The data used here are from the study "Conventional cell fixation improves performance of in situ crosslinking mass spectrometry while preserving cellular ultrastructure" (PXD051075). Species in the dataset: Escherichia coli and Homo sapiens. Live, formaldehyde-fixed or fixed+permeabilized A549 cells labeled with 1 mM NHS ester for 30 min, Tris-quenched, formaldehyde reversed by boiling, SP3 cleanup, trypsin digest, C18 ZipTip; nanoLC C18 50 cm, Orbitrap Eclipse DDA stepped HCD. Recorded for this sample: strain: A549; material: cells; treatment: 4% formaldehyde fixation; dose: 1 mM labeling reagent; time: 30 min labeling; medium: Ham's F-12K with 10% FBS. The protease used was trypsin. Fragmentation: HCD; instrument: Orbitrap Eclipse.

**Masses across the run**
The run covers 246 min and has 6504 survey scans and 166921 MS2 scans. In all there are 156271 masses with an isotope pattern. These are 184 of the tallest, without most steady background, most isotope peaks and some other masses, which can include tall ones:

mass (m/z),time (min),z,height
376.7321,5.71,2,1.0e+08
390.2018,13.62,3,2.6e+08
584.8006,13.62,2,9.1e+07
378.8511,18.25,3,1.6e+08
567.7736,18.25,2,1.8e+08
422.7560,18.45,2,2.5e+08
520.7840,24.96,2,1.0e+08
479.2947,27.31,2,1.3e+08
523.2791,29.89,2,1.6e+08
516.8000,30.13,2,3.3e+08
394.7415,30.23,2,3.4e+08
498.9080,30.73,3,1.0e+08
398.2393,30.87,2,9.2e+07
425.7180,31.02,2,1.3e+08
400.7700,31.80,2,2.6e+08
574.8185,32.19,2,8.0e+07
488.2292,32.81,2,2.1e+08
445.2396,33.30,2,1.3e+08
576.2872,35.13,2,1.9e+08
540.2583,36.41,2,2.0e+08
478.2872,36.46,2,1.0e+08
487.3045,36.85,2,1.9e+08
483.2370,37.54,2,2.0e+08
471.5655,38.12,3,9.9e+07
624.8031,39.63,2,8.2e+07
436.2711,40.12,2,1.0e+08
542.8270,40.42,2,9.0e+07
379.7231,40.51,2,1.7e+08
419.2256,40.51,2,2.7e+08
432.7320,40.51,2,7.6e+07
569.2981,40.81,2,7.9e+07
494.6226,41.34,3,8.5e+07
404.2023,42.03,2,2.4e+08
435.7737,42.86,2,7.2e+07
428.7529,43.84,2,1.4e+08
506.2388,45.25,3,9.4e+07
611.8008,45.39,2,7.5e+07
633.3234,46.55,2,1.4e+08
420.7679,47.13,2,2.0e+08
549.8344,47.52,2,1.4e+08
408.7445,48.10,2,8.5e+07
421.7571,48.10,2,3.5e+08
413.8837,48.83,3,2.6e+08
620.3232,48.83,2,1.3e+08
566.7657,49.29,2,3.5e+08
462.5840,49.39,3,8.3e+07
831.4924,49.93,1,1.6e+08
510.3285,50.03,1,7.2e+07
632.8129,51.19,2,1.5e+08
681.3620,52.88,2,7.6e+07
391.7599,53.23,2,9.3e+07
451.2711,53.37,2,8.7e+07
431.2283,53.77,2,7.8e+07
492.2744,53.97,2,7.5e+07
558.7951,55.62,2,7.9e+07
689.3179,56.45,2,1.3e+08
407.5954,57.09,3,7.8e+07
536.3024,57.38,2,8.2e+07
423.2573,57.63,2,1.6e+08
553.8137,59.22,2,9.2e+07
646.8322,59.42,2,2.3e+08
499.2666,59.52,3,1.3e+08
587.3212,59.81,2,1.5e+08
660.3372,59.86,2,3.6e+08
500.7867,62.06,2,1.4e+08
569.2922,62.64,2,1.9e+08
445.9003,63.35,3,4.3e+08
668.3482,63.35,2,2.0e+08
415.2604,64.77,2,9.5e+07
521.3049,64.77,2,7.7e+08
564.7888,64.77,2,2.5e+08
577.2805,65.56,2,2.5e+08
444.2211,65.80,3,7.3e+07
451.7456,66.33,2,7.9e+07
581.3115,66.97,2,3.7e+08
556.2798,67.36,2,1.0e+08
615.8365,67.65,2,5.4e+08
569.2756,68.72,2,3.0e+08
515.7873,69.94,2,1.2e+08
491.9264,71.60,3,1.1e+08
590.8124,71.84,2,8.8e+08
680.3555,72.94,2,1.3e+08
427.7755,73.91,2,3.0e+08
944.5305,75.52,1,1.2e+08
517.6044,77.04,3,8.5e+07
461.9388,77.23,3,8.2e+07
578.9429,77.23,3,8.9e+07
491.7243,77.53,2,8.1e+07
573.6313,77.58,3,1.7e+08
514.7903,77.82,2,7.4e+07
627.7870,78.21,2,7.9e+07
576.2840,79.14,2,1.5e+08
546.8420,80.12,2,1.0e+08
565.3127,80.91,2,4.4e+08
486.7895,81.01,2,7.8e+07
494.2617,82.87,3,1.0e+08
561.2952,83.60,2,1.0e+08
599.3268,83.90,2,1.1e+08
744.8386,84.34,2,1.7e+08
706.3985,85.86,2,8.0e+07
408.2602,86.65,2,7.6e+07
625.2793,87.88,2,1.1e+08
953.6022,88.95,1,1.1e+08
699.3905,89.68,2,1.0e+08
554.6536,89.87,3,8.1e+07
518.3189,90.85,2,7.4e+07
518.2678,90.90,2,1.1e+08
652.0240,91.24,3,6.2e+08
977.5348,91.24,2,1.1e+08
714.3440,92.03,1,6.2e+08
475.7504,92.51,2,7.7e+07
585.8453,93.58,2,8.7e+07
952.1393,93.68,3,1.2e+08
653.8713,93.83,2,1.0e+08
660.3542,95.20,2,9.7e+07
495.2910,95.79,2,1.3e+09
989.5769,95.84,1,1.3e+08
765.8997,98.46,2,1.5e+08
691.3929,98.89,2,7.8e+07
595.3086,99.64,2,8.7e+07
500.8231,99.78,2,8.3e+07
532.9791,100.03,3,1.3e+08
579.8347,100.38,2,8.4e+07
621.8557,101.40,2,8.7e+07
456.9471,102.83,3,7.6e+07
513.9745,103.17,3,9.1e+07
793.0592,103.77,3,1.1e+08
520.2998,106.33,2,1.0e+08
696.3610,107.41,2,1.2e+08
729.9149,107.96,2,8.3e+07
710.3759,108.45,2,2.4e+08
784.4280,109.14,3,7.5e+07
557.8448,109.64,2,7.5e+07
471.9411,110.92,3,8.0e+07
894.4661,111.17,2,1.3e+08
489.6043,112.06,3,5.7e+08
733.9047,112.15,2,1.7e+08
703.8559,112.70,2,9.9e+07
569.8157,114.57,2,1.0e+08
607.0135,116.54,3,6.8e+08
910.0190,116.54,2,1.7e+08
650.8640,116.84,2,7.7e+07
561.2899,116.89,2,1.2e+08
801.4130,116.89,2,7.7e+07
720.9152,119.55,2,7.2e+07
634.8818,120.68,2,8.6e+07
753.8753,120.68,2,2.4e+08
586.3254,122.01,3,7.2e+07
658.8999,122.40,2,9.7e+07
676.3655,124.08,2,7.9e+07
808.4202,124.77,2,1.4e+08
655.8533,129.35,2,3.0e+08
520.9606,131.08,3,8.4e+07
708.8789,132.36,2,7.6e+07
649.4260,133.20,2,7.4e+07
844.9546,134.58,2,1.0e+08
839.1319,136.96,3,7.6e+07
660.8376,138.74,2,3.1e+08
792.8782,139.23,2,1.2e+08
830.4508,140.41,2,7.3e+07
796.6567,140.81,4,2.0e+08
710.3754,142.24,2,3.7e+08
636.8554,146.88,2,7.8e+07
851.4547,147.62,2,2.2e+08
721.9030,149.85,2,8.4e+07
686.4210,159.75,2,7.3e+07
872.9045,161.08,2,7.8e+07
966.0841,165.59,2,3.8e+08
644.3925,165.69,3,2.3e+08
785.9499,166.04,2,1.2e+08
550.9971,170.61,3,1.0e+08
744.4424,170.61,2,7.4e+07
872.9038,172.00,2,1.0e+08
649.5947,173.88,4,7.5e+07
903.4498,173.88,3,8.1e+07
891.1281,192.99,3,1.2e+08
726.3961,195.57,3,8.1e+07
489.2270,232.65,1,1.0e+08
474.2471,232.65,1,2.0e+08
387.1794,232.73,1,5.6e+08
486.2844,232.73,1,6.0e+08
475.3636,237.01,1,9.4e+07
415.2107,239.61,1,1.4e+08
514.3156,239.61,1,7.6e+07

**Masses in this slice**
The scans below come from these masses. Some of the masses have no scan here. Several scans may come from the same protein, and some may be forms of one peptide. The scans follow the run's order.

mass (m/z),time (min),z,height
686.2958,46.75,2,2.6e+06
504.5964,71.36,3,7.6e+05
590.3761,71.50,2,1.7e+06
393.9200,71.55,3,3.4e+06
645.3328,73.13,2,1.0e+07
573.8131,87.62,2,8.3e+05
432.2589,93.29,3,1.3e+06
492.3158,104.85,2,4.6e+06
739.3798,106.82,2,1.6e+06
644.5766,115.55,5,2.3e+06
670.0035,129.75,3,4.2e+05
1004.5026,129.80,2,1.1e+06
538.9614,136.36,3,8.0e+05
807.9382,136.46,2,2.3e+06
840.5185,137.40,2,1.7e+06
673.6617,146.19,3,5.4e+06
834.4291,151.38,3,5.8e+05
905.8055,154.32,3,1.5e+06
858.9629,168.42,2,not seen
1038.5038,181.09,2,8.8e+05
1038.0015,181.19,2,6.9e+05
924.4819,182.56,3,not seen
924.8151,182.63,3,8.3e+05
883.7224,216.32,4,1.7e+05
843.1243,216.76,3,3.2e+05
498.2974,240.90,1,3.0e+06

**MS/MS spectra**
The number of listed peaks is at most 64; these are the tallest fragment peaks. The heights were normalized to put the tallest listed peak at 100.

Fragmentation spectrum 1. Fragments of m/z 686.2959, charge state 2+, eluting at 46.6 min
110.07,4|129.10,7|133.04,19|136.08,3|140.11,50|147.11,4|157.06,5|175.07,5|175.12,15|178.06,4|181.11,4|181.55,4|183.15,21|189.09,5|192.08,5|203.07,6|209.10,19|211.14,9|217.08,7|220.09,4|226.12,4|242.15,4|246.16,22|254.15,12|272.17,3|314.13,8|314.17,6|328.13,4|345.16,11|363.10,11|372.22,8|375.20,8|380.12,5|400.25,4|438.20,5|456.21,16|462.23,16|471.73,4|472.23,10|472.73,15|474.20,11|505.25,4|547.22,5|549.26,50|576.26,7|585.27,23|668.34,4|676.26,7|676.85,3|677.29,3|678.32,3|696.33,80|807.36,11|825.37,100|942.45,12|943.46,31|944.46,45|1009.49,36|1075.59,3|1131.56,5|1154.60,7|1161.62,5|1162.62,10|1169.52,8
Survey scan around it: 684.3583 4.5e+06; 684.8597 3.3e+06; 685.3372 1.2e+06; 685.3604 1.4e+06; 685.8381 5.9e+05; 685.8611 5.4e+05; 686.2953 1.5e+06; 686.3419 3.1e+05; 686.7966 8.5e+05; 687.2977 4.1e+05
Fragment assignments: 175.12 (y1), 246.16 (y2), 375.20 (y3), 462.23 (y4), 549.26 (y5), 696.33 (y6), 825.37 (y7), 1009.49 (y8), 505.25 (y8++), 1169.52 (y9), 585.27 (y9++), 203.07 (b2), 363.10 (b3), 547.22 (b4), 676.26 (b5), 678.32 (y6-H2O), 807.36 (y7-H2O), 576.26 (y9-H2O++), 175.07 (a2), 677.29 (prec-H2O++), 189.09 (int SE-CO), 217.08 (int SE), 314.17 (int K[Propionyl]E), 345.16 (int C[Carbamidomethyl]K[Propionyl]), 474.20 (int C[Carbamidomethyl]K[Propionyl]E), 133.04 (C(cam) immonium)
Candidate: SDC[Carbamidomethyl]K[Propionyl]EFSSEAR (prob. 90%)
From: Heat shock protein 75 kDa, mitochondrial (TRAP1, Q12931)

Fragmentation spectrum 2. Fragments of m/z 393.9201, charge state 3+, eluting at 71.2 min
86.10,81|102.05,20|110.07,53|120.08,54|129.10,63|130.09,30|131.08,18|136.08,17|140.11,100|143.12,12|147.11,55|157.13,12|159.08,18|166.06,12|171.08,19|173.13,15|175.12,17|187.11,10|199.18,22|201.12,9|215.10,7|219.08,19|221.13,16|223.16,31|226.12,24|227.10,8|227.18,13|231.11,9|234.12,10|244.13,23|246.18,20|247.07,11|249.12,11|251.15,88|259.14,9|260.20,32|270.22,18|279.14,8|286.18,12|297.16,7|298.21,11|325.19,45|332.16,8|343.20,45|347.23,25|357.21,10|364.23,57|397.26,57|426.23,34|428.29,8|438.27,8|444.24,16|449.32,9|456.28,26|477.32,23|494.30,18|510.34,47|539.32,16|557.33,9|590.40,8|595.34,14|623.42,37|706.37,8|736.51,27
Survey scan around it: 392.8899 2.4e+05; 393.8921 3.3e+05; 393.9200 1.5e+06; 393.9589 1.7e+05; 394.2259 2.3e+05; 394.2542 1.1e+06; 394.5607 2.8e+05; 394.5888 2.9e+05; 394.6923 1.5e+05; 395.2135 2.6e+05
Fragment assignments: 147.11 (y1), 260.20 (y2), 397.26 (y3), 510.34 (y4), 623.42 (y5), 736.51 (y6), 159.08 (b2), 444.24 (b4), 557.33 (b5), 129.10 (y1-H2O), 130.09 (y1-NH3), 426.23 (b4-H2O), 539.32 (b5-H2O), 131.08 (a2), 325.19 (int GTK[Propionyl]-H2O), 343.20 (int GTK[Propionyl]), 364.23 (int IIH), 456.28 (int GTK[Propionyl]I), 477.32 (int IIIH), 86.10 (L/I immonium), 110.07 (H immonium)
Candidate: TGTK[Propionyl]IIIHLK (prob. 75%) or another sequence or form (prob. 25%)
From: Heat shock protein 75 kDa, mitochondrial (TRAP1, Q12931), if the peptide is right

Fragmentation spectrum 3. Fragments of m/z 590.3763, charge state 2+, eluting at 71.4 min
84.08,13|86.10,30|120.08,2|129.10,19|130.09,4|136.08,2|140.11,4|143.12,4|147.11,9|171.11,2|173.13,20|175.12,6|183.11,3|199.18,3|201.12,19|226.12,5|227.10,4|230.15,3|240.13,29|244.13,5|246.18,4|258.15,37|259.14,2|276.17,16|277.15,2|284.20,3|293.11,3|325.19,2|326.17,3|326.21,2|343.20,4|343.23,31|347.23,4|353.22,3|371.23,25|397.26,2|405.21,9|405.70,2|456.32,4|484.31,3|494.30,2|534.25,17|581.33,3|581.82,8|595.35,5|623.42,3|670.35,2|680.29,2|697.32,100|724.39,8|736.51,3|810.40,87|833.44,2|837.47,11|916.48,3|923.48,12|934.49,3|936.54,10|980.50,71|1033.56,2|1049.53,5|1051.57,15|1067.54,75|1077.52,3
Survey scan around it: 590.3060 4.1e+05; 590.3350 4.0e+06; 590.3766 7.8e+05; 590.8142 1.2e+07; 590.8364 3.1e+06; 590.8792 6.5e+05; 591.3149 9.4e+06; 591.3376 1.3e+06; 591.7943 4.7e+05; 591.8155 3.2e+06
Fragment assignments: 147.11 (y1), 397.26 (y3), 623.42 (y5), 736.51 (y6), 343.20 (b3), 129.10 (y1-H2O), 130.09 (y1-NH3), 325.19 (b3-H2O), 326.17 (b3-NH3), 84.08 (K-NH3 immonium), 86.10 (L/I immonium)
Candidate: TGK[Propionyl]TIIIHLK (prob. 25%) or TGTK[Propionyl]IIIHLK (prob. 5%) or another sequence or form (prob. 70%)
The order of two neighbouring residues is in doubt.

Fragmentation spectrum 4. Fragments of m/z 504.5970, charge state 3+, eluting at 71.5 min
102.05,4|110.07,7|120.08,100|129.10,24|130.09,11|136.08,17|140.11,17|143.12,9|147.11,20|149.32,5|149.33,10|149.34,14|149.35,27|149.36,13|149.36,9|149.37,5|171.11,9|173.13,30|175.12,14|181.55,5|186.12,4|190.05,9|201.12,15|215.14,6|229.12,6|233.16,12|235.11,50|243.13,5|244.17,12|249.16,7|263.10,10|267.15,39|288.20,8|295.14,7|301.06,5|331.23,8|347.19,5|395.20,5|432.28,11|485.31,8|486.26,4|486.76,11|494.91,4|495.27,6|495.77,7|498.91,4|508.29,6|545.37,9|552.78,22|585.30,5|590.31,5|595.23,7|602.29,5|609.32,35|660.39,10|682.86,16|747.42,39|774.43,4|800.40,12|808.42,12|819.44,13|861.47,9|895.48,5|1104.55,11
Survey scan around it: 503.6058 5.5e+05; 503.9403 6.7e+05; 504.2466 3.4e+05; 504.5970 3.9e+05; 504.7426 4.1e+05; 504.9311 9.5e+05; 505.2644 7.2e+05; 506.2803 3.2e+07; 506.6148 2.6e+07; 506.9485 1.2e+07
Fragment assignments: 147.11 (y1), 347.19 (y3), 590.31 (y5), 774.43 (y6), 861.47 (y7), 495.27 (y8++), 1104.55 (y9), 552.78 (y9++), 609.32 (y10++), 682.86 (y11++), 295.14 (b2), 129.10 (y1-H2O), 130.09 (y1-NH3), 486.26 (y8-H2O++), 486.76 (y8-NH3++), 267.15 (a2), 102.05 (E immonium), 120.08 (F immonium), 495.77 (y8++ 13C)
Candidate: FFIDQSK[Propionyl]KDAEK (prob. 85%) or another sequence or form (prob. 15%)
From: Heat shock protein 75 kDa, mitochondrial (TRAP1, Q12931)

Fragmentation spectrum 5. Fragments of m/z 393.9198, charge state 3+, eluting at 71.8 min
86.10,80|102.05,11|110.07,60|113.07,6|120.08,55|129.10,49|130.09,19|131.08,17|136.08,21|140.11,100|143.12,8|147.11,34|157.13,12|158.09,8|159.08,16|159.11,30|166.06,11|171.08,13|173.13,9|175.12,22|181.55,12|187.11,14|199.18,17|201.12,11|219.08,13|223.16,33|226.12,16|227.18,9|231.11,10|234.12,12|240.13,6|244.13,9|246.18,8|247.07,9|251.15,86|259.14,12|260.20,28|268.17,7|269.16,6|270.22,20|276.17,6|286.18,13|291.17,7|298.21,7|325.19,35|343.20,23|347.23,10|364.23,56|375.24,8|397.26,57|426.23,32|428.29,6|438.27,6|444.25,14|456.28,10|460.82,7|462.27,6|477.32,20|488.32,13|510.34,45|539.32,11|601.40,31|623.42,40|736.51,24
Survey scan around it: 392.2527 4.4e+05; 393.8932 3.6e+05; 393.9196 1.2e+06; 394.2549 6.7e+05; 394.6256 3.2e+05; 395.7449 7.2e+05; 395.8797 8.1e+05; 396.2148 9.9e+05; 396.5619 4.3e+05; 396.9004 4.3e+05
Fragment assignments: 147.11 (y1), 260.20 (y2), 397.26 (y3), 510.34 (y4), 623.42 (y5), 736.51 (y6), 460.82 (y7++), 159.08 (b2), 444.25 (b4), 129.10 (y1-H2O), 130.09 (y1-NH3), 426.23 (b4-H2O), 539.32 (b5-H2O), 131.08 (a2), 325.19 (int GTK[Propionyl]-H2O), 343.20 (int GTK[Propionyl]), 364.23 (int IIH), 456.28 (int GTK[Propionyl]I), 477.32 (int IIIH), 86.10 (L/I immonium), 110.07 (H immonium)
Candidate: TGTK[Propionyl]IIIHLK (prob. 90%)
From: Heat shock protein 75 kDa, mitochondrial (TRAP1, Q12931)

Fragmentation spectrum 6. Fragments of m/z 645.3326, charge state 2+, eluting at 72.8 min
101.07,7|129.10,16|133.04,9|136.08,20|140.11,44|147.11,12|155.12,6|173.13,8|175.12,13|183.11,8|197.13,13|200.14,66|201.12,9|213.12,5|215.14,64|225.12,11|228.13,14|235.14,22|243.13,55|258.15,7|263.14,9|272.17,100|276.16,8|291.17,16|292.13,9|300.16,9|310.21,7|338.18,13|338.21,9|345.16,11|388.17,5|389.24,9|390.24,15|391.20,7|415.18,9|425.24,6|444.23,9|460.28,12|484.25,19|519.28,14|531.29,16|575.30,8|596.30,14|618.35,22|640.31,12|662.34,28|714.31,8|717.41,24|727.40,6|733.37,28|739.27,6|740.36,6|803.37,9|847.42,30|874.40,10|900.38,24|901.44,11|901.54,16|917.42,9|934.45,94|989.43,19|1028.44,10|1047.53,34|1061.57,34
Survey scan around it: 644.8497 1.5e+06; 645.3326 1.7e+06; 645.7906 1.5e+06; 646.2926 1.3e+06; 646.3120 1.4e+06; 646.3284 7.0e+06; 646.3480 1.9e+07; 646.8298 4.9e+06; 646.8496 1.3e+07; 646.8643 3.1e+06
Fragment assignments: 147.11 (y1), 276.16 (y2), 389.24 (y3), 460.28 (y4), 575.30 (y5), 662.34 (y6), 733.37 (y7), 847.42 (y8), 934.45 (y9), 1047.53 (y10), 243.13 (b2), 129.10 (y1-H2O), 258.15 (y2-H2O), 917.42 (y9-NH3), 225.12 (b2-H2O), 338.21 (b3-H2O), 425.24 (b4-H2O), 215.14 (a2), 300.16 (int DAL)
Candidate: ELISNASDALEK (prob. 99%)
From: Heat shock protein 75 kDa, mitochondrial (TRAP1, Q12931)
Another precursor seems to contribute: VYQWDDPDPR/2 at m/z 645.79, with 175.12 (y1), 263.14 (b2), 272.17 (y2), 391.20 (b3), 484.25 (y4), 714.31 (y6), 900.38 (y7), 1028.44 (y8)

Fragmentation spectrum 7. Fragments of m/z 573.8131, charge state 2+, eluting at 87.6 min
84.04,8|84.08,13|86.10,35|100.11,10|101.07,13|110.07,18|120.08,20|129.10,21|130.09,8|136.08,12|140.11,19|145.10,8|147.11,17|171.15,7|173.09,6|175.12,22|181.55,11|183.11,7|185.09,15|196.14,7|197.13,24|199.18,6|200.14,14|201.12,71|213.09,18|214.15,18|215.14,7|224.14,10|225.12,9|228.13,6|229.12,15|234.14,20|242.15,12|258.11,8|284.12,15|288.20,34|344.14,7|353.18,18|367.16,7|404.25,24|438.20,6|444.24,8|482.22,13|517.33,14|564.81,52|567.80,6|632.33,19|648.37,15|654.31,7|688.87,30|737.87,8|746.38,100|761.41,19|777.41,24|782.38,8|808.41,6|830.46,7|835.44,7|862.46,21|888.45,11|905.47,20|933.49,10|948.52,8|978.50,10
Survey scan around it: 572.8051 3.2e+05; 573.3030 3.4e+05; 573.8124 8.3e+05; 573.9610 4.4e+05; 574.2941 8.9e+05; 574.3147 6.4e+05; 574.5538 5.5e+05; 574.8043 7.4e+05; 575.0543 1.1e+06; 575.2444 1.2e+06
Fragment assignments: 147.11 (y1), 234.14 (y2), 404.25 (y4), 517.33 (y5), 648.37 (y6), 777.41 (y7), 905.47 (y8), 242.15 (b2), 129.10 (y1-H2O), 130.09 (y1-NH3), 888.45 (y8-NH3), 444.24 (y8-H2O++), 224.14 (b2-H2O), 225.12 (b2-NH3), 353.18 (b3-NH3), 482.22 (b4-NH3), 782.38 (b7-H2O), 101.07 (a1), 214.15 (a2), 564.81 (prec-H2O++), 84.04 (E-H2O immonium), 84.08 (K-NH3 immonium), 86.10 (L/I immonium)
Candidate: QLQEMLGLSK (prob. 99%)
From: Protein transport protein Sec23A (SEC23A, Q15436)

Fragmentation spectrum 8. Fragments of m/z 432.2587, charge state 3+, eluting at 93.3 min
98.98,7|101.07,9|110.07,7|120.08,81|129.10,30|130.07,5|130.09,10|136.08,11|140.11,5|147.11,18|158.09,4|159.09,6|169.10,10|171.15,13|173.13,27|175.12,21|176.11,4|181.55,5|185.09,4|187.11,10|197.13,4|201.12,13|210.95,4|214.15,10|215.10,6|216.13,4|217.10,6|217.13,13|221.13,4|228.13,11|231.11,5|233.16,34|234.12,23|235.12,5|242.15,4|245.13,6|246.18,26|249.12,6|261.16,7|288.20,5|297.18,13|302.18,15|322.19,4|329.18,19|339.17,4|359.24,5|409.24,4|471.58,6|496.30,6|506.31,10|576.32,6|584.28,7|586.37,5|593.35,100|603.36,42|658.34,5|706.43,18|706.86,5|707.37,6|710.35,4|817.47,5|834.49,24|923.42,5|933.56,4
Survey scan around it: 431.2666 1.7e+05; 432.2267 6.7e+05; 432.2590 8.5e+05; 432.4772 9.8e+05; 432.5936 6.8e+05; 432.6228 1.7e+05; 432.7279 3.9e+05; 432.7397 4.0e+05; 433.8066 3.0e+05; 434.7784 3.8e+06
Fragment assignments: 175.12 (y1), 359.24 (y2), 496.30 (y3), 593.35 (y4), 297.18 (y4++), 706.43 (y5), 834.49 (y6), 933.56 (y7), 261.16 (b2), 158.09 (y1-NH3), 576.32 (y4-NH3), 817.47 (y6-NH3), 409.24 (y6-NH3++), 233.16 (a2), 173.13 (int TV-CO), 201.12 (int TV), 214.15 (int QI-CO), 221.13 (int FT-CO), 228.13 (int VQ), 231.11 (int FT-H2O), 235.12 (int PH), 242.15 (int QI), 249.12 (int FT), 322.19 (int HK[Propionyl]), 329.18 (int TVQ), 101.07 (Q immonium), 110.07 (H immonium), 120.08 (F immonium)
Candidate: LFTVQIPHK[Propionyl]R (prob. 90%)
From: Guanine nucleotide-exchange factor SEC12 (PREB, Q9HCU5)

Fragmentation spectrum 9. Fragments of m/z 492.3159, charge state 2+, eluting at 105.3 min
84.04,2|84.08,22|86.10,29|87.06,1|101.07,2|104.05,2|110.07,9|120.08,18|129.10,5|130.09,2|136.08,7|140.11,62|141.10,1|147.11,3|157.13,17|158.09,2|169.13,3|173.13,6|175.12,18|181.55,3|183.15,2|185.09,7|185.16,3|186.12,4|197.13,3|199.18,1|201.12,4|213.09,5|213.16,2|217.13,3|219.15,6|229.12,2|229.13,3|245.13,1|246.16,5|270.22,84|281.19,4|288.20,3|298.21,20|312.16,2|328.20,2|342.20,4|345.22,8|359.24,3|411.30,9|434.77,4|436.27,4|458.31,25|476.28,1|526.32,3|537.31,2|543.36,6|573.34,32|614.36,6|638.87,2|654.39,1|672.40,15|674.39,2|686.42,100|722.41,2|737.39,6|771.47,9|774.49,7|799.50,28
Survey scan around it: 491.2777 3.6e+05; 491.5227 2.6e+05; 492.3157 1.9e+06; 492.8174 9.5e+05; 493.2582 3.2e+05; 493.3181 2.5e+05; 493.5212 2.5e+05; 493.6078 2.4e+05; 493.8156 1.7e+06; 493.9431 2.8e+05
Fragment assignments: 175.12 (y1), 246.16 (y2), 345.22 (y3), 458.31 (y4), 573.34 (y5), 686.42 (y6), 799.50 (y7), 298.21 (b2), 411.30 (b3), 526.32 (b4), 158.09 (y1-NH3), 229.13 (y2-NH3), 328.20 (y3-NH3), 281.19 (b2-NH3), 157.13 (a1), 270.22 (a2), 185.16 (int IV-CO), 201.12 (int LD-CO), 213.16 (int IV), 229.12 (int LD), 342.20 (int LLD), 86.10 (L/I immonium)
Candidate: K[Propionyl]LLDIVAR (prob. 85%) or another sequence or form (prob. 15%)
From: Heat shock protein 75 kDa, mitochondrial (TRAP1, Q12931)

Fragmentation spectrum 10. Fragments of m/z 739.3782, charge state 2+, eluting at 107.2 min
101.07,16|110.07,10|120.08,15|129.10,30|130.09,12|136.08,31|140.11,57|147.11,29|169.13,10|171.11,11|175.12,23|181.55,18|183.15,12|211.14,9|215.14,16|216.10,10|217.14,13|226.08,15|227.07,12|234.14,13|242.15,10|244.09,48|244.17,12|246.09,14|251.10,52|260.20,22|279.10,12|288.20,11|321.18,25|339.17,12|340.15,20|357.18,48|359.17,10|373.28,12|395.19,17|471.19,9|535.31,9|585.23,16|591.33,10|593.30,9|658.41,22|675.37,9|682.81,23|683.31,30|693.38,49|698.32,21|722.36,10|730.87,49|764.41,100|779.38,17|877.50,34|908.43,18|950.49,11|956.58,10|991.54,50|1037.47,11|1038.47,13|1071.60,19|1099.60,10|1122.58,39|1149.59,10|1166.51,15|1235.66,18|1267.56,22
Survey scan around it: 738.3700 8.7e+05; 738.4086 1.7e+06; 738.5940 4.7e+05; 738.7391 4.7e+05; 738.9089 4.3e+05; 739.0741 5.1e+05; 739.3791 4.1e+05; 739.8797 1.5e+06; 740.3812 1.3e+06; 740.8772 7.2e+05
Fragment assignments: 147.11 (y1), 260.20 (y2), 373.28 (y3), 658.41 (y6), 956.58 (y8), 1071.60 (y9), 279.10 (b2), 129.10 (y1-H2O), 130.09 (y1-NH3), 591.33 (y10-H2O++), 251.10 (a2), 730.87 (prec-NH3++), 101.07 (Q immonium), 136.08 (Y immonium)
Candidate: DYQDNK[Propionyl]ADVILK (prob. 75%) or another sequence or form (prob. 25%)
From: Eukaryotic translation initiation factor 1A, X-chromosomal (EIF1AX, P47813) (or a close relative), if the peptide is right

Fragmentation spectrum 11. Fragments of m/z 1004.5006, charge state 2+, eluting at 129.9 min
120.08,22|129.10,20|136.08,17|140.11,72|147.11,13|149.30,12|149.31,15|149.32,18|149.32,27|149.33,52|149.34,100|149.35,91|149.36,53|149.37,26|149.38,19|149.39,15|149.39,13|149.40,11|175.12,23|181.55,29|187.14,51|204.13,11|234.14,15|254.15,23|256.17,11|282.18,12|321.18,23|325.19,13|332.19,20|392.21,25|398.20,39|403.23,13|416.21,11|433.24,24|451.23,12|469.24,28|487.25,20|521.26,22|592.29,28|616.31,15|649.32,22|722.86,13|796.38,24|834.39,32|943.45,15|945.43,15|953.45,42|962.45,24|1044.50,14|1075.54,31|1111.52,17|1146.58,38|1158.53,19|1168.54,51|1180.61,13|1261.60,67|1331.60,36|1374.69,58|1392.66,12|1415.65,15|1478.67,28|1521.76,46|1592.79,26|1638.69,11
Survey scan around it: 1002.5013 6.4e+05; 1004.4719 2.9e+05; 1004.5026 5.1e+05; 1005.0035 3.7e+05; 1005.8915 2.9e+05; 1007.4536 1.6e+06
Fragment assignments: 147.11 (y1), 234.14 (y2), 321.18 (y3), 392.21 (y4), 521.26 (y5), 592.29 (y6), 834.39 (y8), 962.45 (y9), 1075.54 (y10), 1146.58 (y11), 1261.60 (y12), 1374.69 (y13), 1521.76 (y14), 1592.79 (y15), 416.21 (b4), 487.25 (b5), 129.10 (y1-H2O), 945.43 (y9-NH3), 398.20 (b4-H2O), 469.24 (b5-H2O), 616.31 (b6-H2O), 403.23 (int K[Propionyl]AF), 120.08 (F immonium)
Candidate: SGSK[Propionyl]AFLDALQNQAEASSK (prob. 90%)
From: Heat shock protein 75 kDa, mitochondrial (TRAP1, Q12931)

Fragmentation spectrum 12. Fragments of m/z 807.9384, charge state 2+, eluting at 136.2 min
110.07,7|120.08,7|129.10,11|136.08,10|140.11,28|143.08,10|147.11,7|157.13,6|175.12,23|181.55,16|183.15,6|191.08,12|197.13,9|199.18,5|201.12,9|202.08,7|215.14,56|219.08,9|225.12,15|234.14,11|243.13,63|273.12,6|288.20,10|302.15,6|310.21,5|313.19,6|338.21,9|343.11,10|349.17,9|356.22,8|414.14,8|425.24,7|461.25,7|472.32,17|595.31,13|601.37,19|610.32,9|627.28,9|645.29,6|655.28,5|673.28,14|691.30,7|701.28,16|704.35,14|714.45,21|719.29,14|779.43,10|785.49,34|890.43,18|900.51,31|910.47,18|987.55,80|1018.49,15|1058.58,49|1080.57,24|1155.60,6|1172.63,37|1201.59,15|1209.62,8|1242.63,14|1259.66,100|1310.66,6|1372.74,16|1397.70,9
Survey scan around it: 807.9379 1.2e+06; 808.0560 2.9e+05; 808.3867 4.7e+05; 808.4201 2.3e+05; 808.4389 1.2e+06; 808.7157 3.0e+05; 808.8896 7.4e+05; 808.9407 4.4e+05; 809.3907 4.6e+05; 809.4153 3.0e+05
Against scan 6, the neutral mass is about 325.21 Da heavier. Recurring here: that scan's b2. Shifted by that mass: scan 6's y1 to 472.32 (y3 here), y2 to 601.37 (y4 here), y3 to 714.45 (y5 here), y4 to 785.49 (y6 here), y5 to 900.51 (y7 here).
Fragment assignments: 175.12 (y1), 288.20 (y2), 472.32 (y3), 601.37 (y4), 714.45 (y5), 785.49 (y6), 900.51 (y7), 987.55 (y8), 1058.58 (y9), 1172.63 (y10), 1259.66 (y11), 1372.74 (y12), 243.13 (b2), 356.22 (b3), 1155.60 (y10-NH3), 1242.63 (y11-NH3), 225.12 (b2-H2O), 338.21 (b3-H2O), 425.24 (b4-H2O), 610.32 (b6-H2O), 215.14 (a2), 201.12 (int IS), 202.08 (int SN), 273.12 (int SNA)
Candidate: ELISNASDALEK[Propionyl]LR (prob. 90%)
From: Heat shock protein 75 kDa, mitochondrial (TRAP1, Q12931)

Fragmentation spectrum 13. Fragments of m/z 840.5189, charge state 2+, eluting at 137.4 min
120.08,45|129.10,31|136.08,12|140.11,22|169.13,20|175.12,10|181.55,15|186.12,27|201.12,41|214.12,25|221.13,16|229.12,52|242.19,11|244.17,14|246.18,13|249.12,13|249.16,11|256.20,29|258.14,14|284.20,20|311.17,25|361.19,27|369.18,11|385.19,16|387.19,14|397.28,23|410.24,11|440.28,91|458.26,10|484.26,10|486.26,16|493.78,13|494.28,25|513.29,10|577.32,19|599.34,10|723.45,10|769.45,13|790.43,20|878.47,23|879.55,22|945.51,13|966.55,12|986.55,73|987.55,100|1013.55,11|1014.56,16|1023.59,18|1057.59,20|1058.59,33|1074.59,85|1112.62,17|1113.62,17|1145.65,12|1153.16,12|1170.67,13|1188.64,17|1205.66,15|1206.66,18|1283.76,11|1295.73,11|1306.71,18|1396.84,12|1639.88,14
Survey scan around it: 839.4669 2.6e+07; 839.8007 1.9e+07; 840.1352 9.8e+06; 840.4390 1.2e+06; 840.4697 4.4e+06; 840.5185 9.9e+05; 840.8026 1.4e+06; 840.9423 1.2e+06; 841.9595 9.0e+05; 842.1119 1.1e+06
Fragment assignments: 244.17 (y2), 1170.67 (y10), 1283.76 (y11), 1396.84 (y12), 284.20 (b2), 397.28 (b3), 129.10 (y1-H2O), 256.20 (a2)
Candidate: K[Propionyl]VLIQTK[Propionyl]ATDILPK (prob. 40%) or another sequence or form (prob. 60%)
From: Heat shock protein 75 kDa, mitochondrial (TRAP1, Q12931), if the peptide is right

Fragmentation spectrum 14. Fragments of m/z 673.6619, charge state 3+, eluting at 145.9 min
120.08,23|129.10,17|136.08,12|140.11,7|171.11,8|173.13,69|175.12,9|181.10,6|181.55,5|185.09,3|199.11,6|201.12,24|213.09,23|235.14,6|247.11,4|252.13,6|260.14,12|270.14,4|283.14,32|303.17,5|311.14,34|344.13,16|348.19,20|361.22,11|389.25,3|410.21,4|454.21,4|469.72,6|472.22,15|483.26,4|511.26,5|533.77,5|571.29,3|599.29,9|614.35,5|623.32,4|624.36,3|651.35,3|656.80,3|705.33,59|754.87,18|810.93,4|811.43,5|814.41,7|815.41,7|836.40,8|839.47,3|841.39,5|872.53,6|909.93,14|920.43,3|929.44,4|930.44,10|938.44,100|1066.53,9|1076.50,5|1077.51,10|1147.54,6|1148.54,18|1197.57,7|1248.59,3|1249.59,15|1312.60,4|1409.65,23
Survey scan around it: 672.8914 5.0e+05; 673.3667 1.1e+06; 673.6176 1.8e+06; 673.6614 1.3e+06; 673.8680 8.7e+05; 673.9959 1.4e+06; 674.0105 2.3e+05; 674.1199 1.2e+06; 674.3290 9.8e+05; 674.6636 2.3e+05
Fragment assignments: 175.12 (y1), 361.22 (y3), 623.32 (y5), 841.39 (y7), 938.44 (y8), 469.72 (y8++), 1066.53 (y9), 533.77 (y9++), 1197.57 (y10), 599.29 (y10++), 1312.60 (y11), 656.80 (y11++), 1409.65 (y12), 705.33 (y12++), 754.87 (y13++), 836.40 (y14++), 909.93 (y15++), 201.12 (b2), 348.19 (b3), 511.26 (b4), 920.43 (y8-H2O), 1248.59 (b11-NH3), 173.13 (a2), 483.26 (a4), 185.09 (int PS), 213.09 (int PD), 260.14 (int MK), 283.14 (int FY-CO), 311.14 (int FY), 344.13 (int PDM), 410.21 (int FYV), 472.22 (int PDMK), 120.08 (F immonium), 136.08 (Y immonium)
Candidate: SIFYVPDMKPSMFDVSR (prob. 99%)
From: Heat shock protein 75 kDa, mitochondrial (TRAP1, Q12931)

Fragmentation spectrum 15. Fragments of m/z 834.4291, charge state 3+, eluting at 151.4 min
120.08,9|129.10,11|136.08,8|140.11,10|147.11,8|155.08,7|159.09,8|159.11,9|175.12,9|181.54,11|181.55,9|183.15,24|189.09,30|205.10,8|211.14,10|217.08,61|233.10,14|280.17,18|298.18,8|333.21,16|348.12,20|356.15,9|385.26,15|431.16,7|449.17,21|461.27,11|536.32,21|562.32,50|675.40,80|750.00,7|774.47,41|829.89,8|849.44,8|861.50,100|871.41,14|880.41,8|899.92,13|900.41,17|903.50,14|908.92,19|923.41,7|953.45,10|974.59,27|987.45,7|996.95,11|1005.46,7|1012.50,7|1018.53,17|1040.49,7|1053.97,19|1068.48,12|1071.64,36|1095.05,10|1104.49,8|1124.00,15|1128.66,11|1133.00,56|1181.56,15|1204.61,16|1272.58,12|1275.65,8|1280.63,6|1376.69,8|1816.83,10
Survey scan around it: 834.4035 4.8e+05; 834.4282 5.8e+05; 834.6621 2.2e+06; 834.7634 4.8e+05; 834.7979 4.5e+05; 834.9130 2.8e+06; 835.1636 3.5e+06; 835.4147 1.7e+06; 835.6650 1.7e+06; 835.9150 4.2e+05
Fragment assignments: 175.12 (y1), 385.26 (y3), 903.50 (y8), 1018.53 (y9), 1204.61 (y10), 1275.65 (y11), 1376.69 (y12), 849.44 (b7), 1012.50 (b8), 120.08 (F immonium), 136.08 (Y immonium), 159.09 (W immonium)
Candidate: LRQPPPC[Carbamidomethyl]YLTAWDGSNFLPLR (prob. 90%)
From: Guanine nucleotide-exchange factor SEC12 (PREB, Q9HCU5)
Another precursor seems to contribute: SEMTPEELQKREEEEFNTGPLSVLTQSVK/4 at m/z 834.66, with 147.11 (y1), 217.08 (b2), 333.21 (y3), 348.12 (b3), 449.17 (b4), 461.27 (y4), 562.32 (y5), 675.40 (y6), 774.47 (y7), 861.50 (y8), 974.59 (y9), 1071.64 (y10), 1128.66 (y11)

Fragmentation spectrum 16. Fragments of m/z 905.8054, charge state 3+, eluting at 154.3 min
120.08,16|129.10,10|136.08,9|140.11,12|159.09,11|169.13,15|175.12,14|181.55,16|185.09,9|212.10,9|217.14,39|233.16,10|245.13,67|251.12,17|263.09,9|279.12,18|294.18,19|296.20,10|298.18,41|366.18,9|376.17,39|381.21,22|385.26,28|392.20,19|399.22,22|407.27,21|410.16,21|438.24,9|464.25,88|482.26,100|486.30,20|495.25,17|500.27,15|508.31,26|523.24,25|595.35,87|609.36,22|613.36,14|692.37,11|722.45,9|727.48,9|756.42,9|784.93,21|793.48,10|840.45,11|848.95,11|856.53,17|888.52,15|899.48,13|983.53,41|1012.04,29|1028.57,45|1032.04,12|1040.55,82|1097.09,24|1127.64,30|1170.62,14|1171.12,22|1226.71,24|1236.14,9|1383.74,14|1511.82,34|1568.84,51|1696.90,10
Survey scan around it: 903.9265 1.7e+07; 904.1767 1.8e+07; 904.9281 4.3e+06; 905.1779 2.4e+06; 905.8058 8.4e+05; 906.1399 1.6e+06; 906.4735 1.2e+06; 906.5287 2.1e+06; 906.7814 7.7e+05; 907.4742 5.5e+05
Fragment assignments: 175.12 (y1), 385.26 (y3), 486.30 (y4), 727.48 (y6), 856.53 (y7), 1028.57 (y9), 1127.64 (y10), 1226.71 (y11), 1511.82 (y14), 756.42 (y14++), 1568.84 (y15), 784.93 (y15++), 1696.90 (y16), 848.95 (y16++), 899.48 (y17++), 983.53 (y19++), 1012.04 (y20++), 1040.55 (y21++), 1097.09 (y22++), 1170.62 (y23++), 1236.14 (y24++), 245.13 (b2), 376.17 (b3), 523.24 (b4), 840.45 (y16-NH3++), 1032.04 (y21-NH3++), 217.14 (a2), 495.25 (a4), 212.10 (int GGP), 251.12 (int MF-CO), 263.09 (int MM), 279.12 (int MF), 392.20 (int MFI), 410.16 (int MMF), 120.08 (F immonium), 1171.12 (y23++ 13C)
Candidate: IMMFIGGPATQGPGMVVGDELKTPIR (prob. 99%)
From: Protein transport protein Sec23A (SEC23A, Q15436)

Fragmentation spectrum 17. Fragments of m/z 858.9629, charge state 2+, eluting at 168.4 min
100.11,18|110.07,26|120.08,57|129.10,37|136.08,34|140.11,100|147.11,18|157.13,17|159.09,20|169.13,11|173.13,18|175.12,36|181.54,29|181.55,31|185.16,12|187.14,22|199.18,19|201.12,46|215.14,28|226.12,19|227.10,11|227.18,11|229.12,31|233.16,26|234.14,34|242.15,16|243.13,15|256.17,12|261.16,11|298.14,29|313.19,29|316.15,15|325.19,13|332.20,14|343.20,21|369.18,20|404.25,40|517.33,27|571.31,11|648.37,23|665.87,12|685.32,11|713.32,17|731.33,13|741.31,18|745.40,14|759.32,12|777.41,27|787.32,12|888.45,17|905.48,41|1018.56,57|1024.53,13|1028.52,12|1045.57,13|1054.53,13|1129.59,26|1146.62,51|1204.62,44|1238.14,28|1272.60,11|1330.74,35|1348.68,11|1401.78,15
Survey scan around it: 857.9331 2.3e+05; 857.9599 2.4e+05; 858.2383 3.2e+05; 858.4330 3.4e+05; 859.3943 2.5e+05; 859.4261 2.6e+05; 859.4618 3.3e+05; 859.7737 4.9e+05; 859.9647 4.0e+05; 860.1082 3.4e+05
Against scan 7, the neutral mass is about 570.30 Da heavier. Shared peaks include scan 7's y1, y2, y4, y5, y6, y7 and y8.
Fragment assignments: 147.11 (y1), 234.14 (y2), 404.25 (y4), 517.33 (y5), 648.37 (y6), 777.41 (y7), 905.48 (y8), 1018.56 (y9), 1146.62 (y10), 1330.74 (y11), 665.87 (y11++), 1401.78 (y12), 229.12 (b2), 316.15 (b3), 571.31 (b5), 129.10 (y1-H2O), 888.45 (y8-NH3), 1129.59 (y10-NH3), 298.14 (b3-H2O), 369.18 (b4-H2O), 201.12 (a2), 325.19 (int SAK[Propionyl]-H2O), 343.20 (int SAK[Propionyl])
Candidate: DLSAK[Propionyl]QLQEMLGLSK (prob. 90%)
From: Protein transport protein Sec23A (SEC23A, Q15436)

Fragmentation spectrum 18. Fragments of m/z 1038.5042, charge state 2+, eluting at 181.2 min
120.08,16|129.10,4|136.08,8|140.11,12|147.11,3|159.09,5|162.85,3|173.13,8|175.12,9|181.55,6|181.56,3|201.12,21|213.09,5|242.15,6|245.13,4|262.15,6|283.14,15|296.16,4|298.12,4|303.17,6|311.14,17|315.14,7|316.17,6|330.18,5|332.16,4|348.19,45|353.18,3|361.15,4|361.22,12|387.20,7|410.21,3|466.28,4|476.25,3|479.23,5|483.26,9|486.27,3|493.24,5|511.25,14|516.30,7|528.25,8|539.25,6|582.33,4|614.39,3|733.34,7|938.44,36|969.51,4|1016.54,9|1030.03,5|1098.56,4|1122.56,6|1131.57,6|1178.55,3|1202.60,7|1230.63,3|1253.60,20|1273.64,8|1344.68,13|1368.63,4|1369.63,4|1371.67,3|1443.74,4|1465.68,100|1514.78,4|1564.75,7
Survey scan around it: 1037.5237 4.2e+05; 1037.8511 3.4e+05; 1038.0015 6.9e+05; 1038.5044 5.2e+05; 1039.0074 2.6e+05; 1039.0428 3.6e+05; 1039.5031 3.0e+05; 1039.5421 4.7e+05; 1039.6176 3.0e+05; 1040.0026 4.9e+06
Fragment assignments: 175.12 (y1), 262.15 (y2), 361.22 (y3), 476.25 (y4), 938.44 (y8), 1122.56 (y9), 1253.60 (y10), 1368.63 (y11), 1465.68 (y12), 733.34 (y12++), 1564.75 (y13), 201.12 (b2), 348.19 (b3), 511.25 (b4), 245.13 (y2-NH3), 330.18 (b3-H2O), 493.24 (b4-H2O), 173.13 (a2), 483.26 (a4), 213.09 (int PD), 283.14 (int FY-CO), 311.14 (int FY), 316.17 (int MK[Propionyl]), 410.21 (int FYV), 528.25 (int PDMK[Propionyl]), 120.08 (F immonium), 136.08 (Y immonium), 1369.63 (y11 13C)
Candidate: SIFYVPDMK[Propionyl]PSMFDVSR at M+1 (prob. 90%)
From: Heat shock protein 75 kDa, mitochondrial (TRAP1, Q12931)

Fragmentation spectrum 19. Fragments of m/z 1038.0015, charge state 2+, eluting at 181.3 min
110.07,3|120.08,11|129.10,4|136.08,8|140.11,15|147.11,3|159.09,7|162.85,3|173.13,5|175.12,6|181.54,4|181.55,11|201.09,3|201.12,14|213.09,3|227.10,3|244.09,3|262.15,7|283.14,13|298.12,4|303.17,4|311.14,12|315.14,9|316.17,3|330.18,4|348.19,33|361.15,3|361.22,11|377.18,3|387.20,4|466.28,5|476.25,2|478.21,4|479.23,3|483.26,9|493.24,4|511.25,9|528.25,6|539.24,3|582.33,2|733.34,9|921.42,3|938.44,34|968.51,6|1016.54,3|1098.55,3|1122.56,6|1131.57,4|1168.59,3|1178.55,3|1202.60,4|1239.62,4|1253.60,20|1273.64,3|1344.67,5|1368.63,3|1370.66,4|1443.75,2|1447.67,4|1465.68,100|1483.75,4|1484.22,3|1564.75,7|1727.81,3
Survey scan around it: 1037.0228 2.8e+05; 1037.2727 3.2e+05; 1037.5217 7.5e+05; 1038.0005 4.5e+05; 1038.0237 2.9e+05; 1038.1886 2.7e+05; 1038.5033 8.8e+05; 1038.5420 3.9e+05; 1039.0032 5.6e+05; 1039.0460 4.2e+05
Relative to scan 14, this peptide measures about 56.02 Da heavier. Recurring here: that scan's b2, b3, b4, y1, y3 and y8. Moved by the same mass, divided by the ion's charge: scan 14's y9 to 1122.56, y10 to 1253.60, y11 to 1368.63, y12 to 1465.68, y12++ to 733.34.
Fragment assignments: 175.12 (y1), 262.15 (y2), 361.22 (y3), 476.25 (y4), 938.44 (y8), 1122.56 (y9), 1253.60 (y10), 1368.63 (y11), 1465.68 (y12), 733.34 (y12++), 1564.75 (y13), 1727.81 (y14), 201.12 (b2), 348.19 (b3), 511.25 (b4), 921.42 (y8-NH3), 1447.67 (y12-H2O), 330.18 (b3-H2O), 493.24 (b4-H2O), 173.13 (a2), 483.26 (a4), 213.09 (int PD), 283.14 (int FY-CO), 311.14 (int FY), 316.17 (int MK[Propionyl]), 528.25 (int PDMK[Propionyl]), 120.08 (F immonium), 136.08 (Y immonium)
Candidate: SIFYVPDMK[Propionyl]PSMFDVSR (prob. 90%)
From: Heat shock protein 75 kDa, mitochondrial (TRAP1, Q12931)

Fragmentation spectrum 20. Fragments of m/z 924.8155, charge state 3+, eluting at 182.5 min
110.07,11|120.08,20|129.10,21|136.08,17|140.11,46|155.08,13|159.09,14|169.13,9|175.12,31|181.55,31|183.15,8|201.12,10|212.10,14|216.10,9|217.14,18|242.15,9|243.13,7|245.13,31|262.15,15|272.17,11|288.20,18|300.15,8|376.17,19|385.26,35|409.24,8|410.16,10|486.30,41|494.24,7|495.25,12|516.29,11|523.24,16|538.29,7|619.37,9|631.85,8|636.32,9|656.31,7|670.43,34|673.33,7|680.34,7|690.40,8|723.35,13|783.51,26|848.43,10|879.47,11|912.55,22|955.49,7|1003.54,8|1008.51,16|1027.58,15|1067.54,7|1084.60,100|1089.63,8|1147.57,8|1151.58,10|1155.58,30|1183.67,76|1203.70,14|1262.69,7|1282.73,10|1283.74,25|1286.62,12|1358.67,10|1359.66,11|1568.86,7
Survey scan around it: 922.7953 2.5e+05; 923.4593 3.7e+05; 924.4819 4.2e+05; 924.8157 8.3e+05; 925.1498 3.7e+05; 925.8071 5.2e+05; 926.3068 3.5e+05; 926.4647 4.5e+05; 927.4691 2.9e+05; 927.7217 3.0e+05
Fragment assignments: 175.12 (y1), 288.20 (y2), 385.26 (y3), 486.30 (y4), 670.43 (y5), 783.51 (y6), 912.55 (y7), 1027.58 (y8), 1084.60 (y9), 1183.67 (y10), 1282.73 (y11), 245.13 (b2), 376.17 (b3), 523.24 (b4), 636.32 (b5), 1147.57 (b11), 1358.67 (b14), 217.14 (a2), 495.25 (a4), 155.08 (int GP), 212.10 (int GGP), 243.13 (int EL), 410.16 (int MMF), 120.08 (F immonium), 1283.74 (y11 13C), 1359.66 (b14 13C)
Candidate: IMMFIGGPATQGPGMVVGDELK[Propionyl]TPIR at M+1 (prob. 90%)
From: Protein transport protein Sec23A (SEC23A, Q15436)

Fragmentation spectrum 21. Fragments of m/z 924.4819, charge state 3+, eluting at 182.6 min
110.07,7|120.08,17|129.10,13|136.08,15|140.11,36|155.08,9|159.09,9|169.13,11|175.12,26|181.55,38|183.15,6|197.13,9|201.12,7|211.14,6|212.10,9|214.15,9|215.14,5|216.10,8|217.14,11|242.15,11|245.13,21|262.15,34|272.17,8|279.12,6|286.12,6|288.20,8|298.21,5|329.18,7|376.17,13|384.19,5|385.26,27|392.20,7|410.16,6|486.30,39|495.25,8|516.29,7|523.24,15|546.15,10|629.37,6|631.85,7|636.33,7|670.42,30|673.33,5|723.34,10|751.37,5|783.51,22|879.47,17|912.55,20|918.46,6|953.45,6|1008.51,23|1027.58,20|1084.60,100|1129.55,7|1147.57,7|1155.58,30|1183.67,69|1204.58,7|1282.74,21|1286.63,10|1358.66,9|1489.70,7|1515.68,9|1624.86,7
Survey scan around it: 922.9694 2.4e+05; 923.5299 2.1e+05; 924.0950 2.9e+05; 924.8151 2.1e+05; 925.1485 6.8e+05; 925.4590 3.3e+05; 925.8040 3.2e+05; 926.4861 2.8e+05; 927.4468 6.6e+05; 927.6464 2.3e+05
Relative to scan 16, the neutral mass is about 56.03 Da heavier. Shared peaks include scan 16's b2, b3, b4, y1, y3 and y4. Moved by the same mass: that scan's y6 to 783.51, y7 to 912.55, y9 to 1084.60, y10 to 1183.67, y11 to 1282.74.
Fragment assignments: 175.12 (y1), 288.20 (y2), 385.26 (y3), 486.30 (y4), 670.42 (y5), 783.51 (y6), 912.55 (y7), 1027.58 (y8), 1084.60 (y9), 1183.67 (y10), 1282.74 (y11), 1624.86 (y15), 245.13 (b2), 376.17 (b3), 523.24 (b4), 636.33 (b5), 918.46 (b9), 1147.57 (b11), 1204.58 (b12), 1358.66 (b14), 1489.70 (b15), 1129.55 (b11-H2O), 217.14 (a2), 495.25 (a4), 155.08 (int GP), 183.15 (int PI-CO), 211.14 (int PI), 212.10 (int GGP), 279.12 (int MF), 286.12 (int PGM), 298.21 (int LK[Propionyl]), 384.19 (int TQGP), 392.20 (int MFI), 410.16 (int MMF), 120.08 (F immonium)
Candidate: IMMFIGGPATQGPGMVVGDELK[Propionyl]TPIR (prob. 90%)
From: Protein transport protein Sec23A (SEC23A, Q15436)

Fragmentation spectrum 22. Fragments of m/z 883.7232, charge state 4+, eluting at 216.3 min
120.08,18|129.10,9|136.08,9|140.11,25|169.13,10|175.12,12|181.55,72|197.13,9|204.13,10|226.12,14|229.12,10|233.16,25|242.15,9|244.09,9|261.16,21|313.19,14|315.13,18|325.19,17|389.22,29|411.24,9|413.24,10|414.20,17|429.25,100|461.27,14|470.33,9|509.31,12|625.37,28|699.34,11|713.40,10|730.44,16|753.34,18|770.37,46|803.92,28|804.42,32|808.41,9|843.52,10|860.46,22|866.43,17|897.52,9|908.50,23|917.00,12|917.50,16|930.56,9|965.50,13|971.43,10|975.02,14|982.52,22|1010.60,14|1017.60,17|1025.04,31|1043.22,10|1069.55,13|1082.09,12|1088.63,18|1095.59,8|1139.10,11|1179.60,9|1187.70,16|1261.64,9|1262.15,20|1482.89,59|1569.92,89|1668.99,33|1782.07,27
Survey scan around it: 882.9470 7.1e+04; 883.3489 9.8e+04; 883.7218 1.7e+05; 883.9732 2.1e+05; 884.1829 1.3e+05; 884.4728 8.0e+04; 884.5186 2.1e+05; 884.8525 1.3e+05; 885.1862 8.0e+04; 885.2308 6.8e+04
Fragment assignments: 204.13 (y2), 429.25 (y4), 625.37 (y6), 313.19 (y6++), 908.50 (y8), 803.92 (y14++), 860.46 (y15++), 917.00 (y16++), 1025.04 (y18++), 1261.64 (y22++), 261.16 (b2), 389.22 (b3), 713.40 (b6), 897.52 (b7), 1010.60 (b8), 129.10 (y1-H2O), 411.24 (y4-H2O), 965.50 (y17-H2O++), 233.16 (a2), 325.19 (int QPV), 413.24 (int K[Propionyl]ID), 509.31 (int PVQK[Propionyl]), 120.08 (F immonium), 804.42 (y14++ 13C), 917.50 (y16++ 13C), 1262.15 (y22++ 13C)
Candidate: FLQPVQK[Propionyl]IDMNLTDLLGELQRDPWPVPQGK (prob. 40%) or another sequence or form (prob. 60%)
From: Protein transport protein Sec23A (SEC23A, Q15436), if the peptide is right

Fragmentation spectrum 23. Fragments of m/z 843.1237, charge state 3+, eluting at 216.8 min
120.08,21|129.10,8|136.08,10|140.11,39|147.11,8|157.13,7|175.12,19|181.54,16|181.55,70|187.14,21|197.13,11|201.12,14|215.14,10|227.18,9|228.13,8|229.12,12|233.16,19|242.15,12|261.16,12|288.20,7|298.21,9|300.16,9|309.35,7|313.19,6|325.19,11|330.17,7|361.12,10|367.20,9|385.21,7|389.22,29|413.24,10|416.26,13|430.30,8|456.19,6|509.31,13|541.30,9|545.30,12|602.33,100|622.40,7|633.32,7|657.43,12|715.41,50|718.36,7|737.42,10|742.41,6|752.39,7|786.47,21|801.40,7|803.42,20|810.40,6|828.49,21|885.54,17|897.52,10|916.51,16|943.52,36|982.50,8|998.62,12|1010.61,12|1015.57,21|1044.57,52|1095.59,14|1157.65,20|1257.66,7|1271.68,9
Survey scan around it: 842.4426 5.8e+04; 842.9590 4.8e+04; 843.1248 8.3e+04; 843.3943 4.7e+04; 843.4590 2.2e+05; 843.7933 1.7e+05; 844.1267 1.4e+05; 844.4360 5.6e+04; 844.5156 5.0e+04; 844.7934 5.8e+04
Fragment assignments: 175.12 (y1), 416.26 (y3), 545.30 (y4), 602.33 (y5), 715.41 (y6), 828.49 (y7), 943.52 (y8), 1044.57 (y9), 1157.65 (y10), 1271.68 (y11), 261.16 (b2), 389.22 (b3), 897.52 (b7), 1010.61 (b8), 742.41 (b12++), 233.16 (a2), 187.14 (int LT-CO), 197.13 (int PV), 201.12 (int ID-CO), 215.14 (int LT), 227.18 (int LL), 228.13 (int VQ), 229.12 (int ID), 242.15 (int LQ), 298.21 (int K[Propionyl]I), 300.16 (int LGE), 313.19 (int QK[Propionyl]), 325.19 (int QPV), 330.17 (int LTD), 361.12 (int DMN), 413.24 (int K[Propionyl]ID), 509.31 (int PVQK[Propionyl]), 541.30 (int QK[Propionyl]ID), 622.40 (int PVQK[Propionyl]I), 737.42 (int PVQK[Propionyl]ID), 120.08 (F immonium)
Candidate: FLQPVQK[Propionyl]IDMNLTDLLGELQR (prob. 90%)
From: Protein transport protein Sec23A (SEC23A, Q15436)

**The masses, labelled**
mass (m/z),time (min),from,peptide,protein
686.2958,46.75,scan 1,SDC[Carbamidomethyl]K[Propionyl]EFSSEAR,TRAP1
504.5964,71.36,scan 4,FFIDQSK[Propionyl]KDAEK,TRAP1
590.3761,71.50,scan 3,TGK[Propionyl]TIIIHLK (only a guess),-
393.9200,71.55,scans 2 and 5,TGTK[Propionyl]IIIHLK,TRAP1
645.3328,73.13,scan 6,ELISNASDALEK,TRAP1
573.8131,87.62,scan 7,QLQEMLGLSK,SEC23A
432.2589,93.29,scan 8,LFTVQIPHK[Propionyl]R,PREB
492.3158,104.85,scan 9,K[Propionyl]LLDIVAR,TRAP1
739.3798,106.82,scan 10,DYQDNK[Propionyl]ADVILK (uncertain),"EIF1AX (or a close relative), if the peptide is right"
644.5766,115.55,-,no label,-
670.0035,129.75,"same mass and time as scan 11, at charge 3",SGSK[Propionyl]AFLDALQNQAEASSK,TRAP1
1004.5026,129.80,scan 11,SGSK[Propionyl]AFLDALQNQAEASSK,TRAP1
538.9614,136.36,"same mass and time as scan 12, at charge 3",ELISNASDALEK[Propionyl]LR,TRAP1
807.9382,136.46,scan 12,ELISNASDALEK[Propionyl]LR,TRAP1
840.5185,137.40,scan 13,K[Propionyl]VLIQTK[Propionyl]ATDILPK (only a guess),"TRAP1, if the peptide is right"
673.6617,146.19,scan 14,SIFYVPDMKPSMFDVSR,TRAP1
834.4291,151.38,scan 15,LRQPPPC[Carbamidomethyl]YLTAWDGSNFLPLR,PREB
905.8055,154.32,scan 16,IMMFIGGPATQGPGMVVGDELKTPIR,SEC23A
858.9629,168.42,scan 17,DLSAK[Propionyl]QLQEMLGLSK,SEC23A
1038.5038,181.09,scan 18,SIFYVPDMK[Propionyl]PSMFDVSR at M+1,TRAP1
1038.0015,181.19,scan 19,SIFYVPDMK[Propionyl]PSMFDVSR,TRAP1
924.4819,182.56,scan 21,IMMFIGGPATQGPGMVVGDELK[Propionyl]TPIR,SEC23A
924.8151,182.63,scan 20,IMMFIGGPATQGPGMVVGDELK[Propionyl]TPIR at M+1,SEC23A
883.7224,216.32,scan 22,FLQPVQK[Propionyl]IDMNLTDLLGELQRDPWPVPQGK (only a guess),"SEC23A, if the peptide is right"
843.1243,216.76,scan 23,FLQPVQK[Propionyl]IDMNLTDLLGELQR,SEC23A
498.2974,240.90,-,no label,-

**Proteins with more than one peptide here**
- Scans 1, 4, 5, 6, 9, 11, 12, 14, 18 and 19: 8 peptides of Heat shock protein 75 kDa, mitochondrial (TRAP1, Q12931). These scans cover residues 96-103, 115-128, 178-196, 249-269, 341-357 and 425-436 of its 704 residues. Scans 2 and 13 may belong here too.
- Scans 7, 16, 17, 20, 21 and 23: 4 peptides of Protein transport protein Sec23A (SEC23A, Q15436). These scans cover residues 194-208, 229-249 and 286-311 of its 765 residues. Scan 22 may belong here too.
- Scans 8 and 15: 2 peptides of Guanine nucleotide-exchange factor SEC12 (PREB, Q9HCU5). These scans cover residues 264-294 of its 417 residues.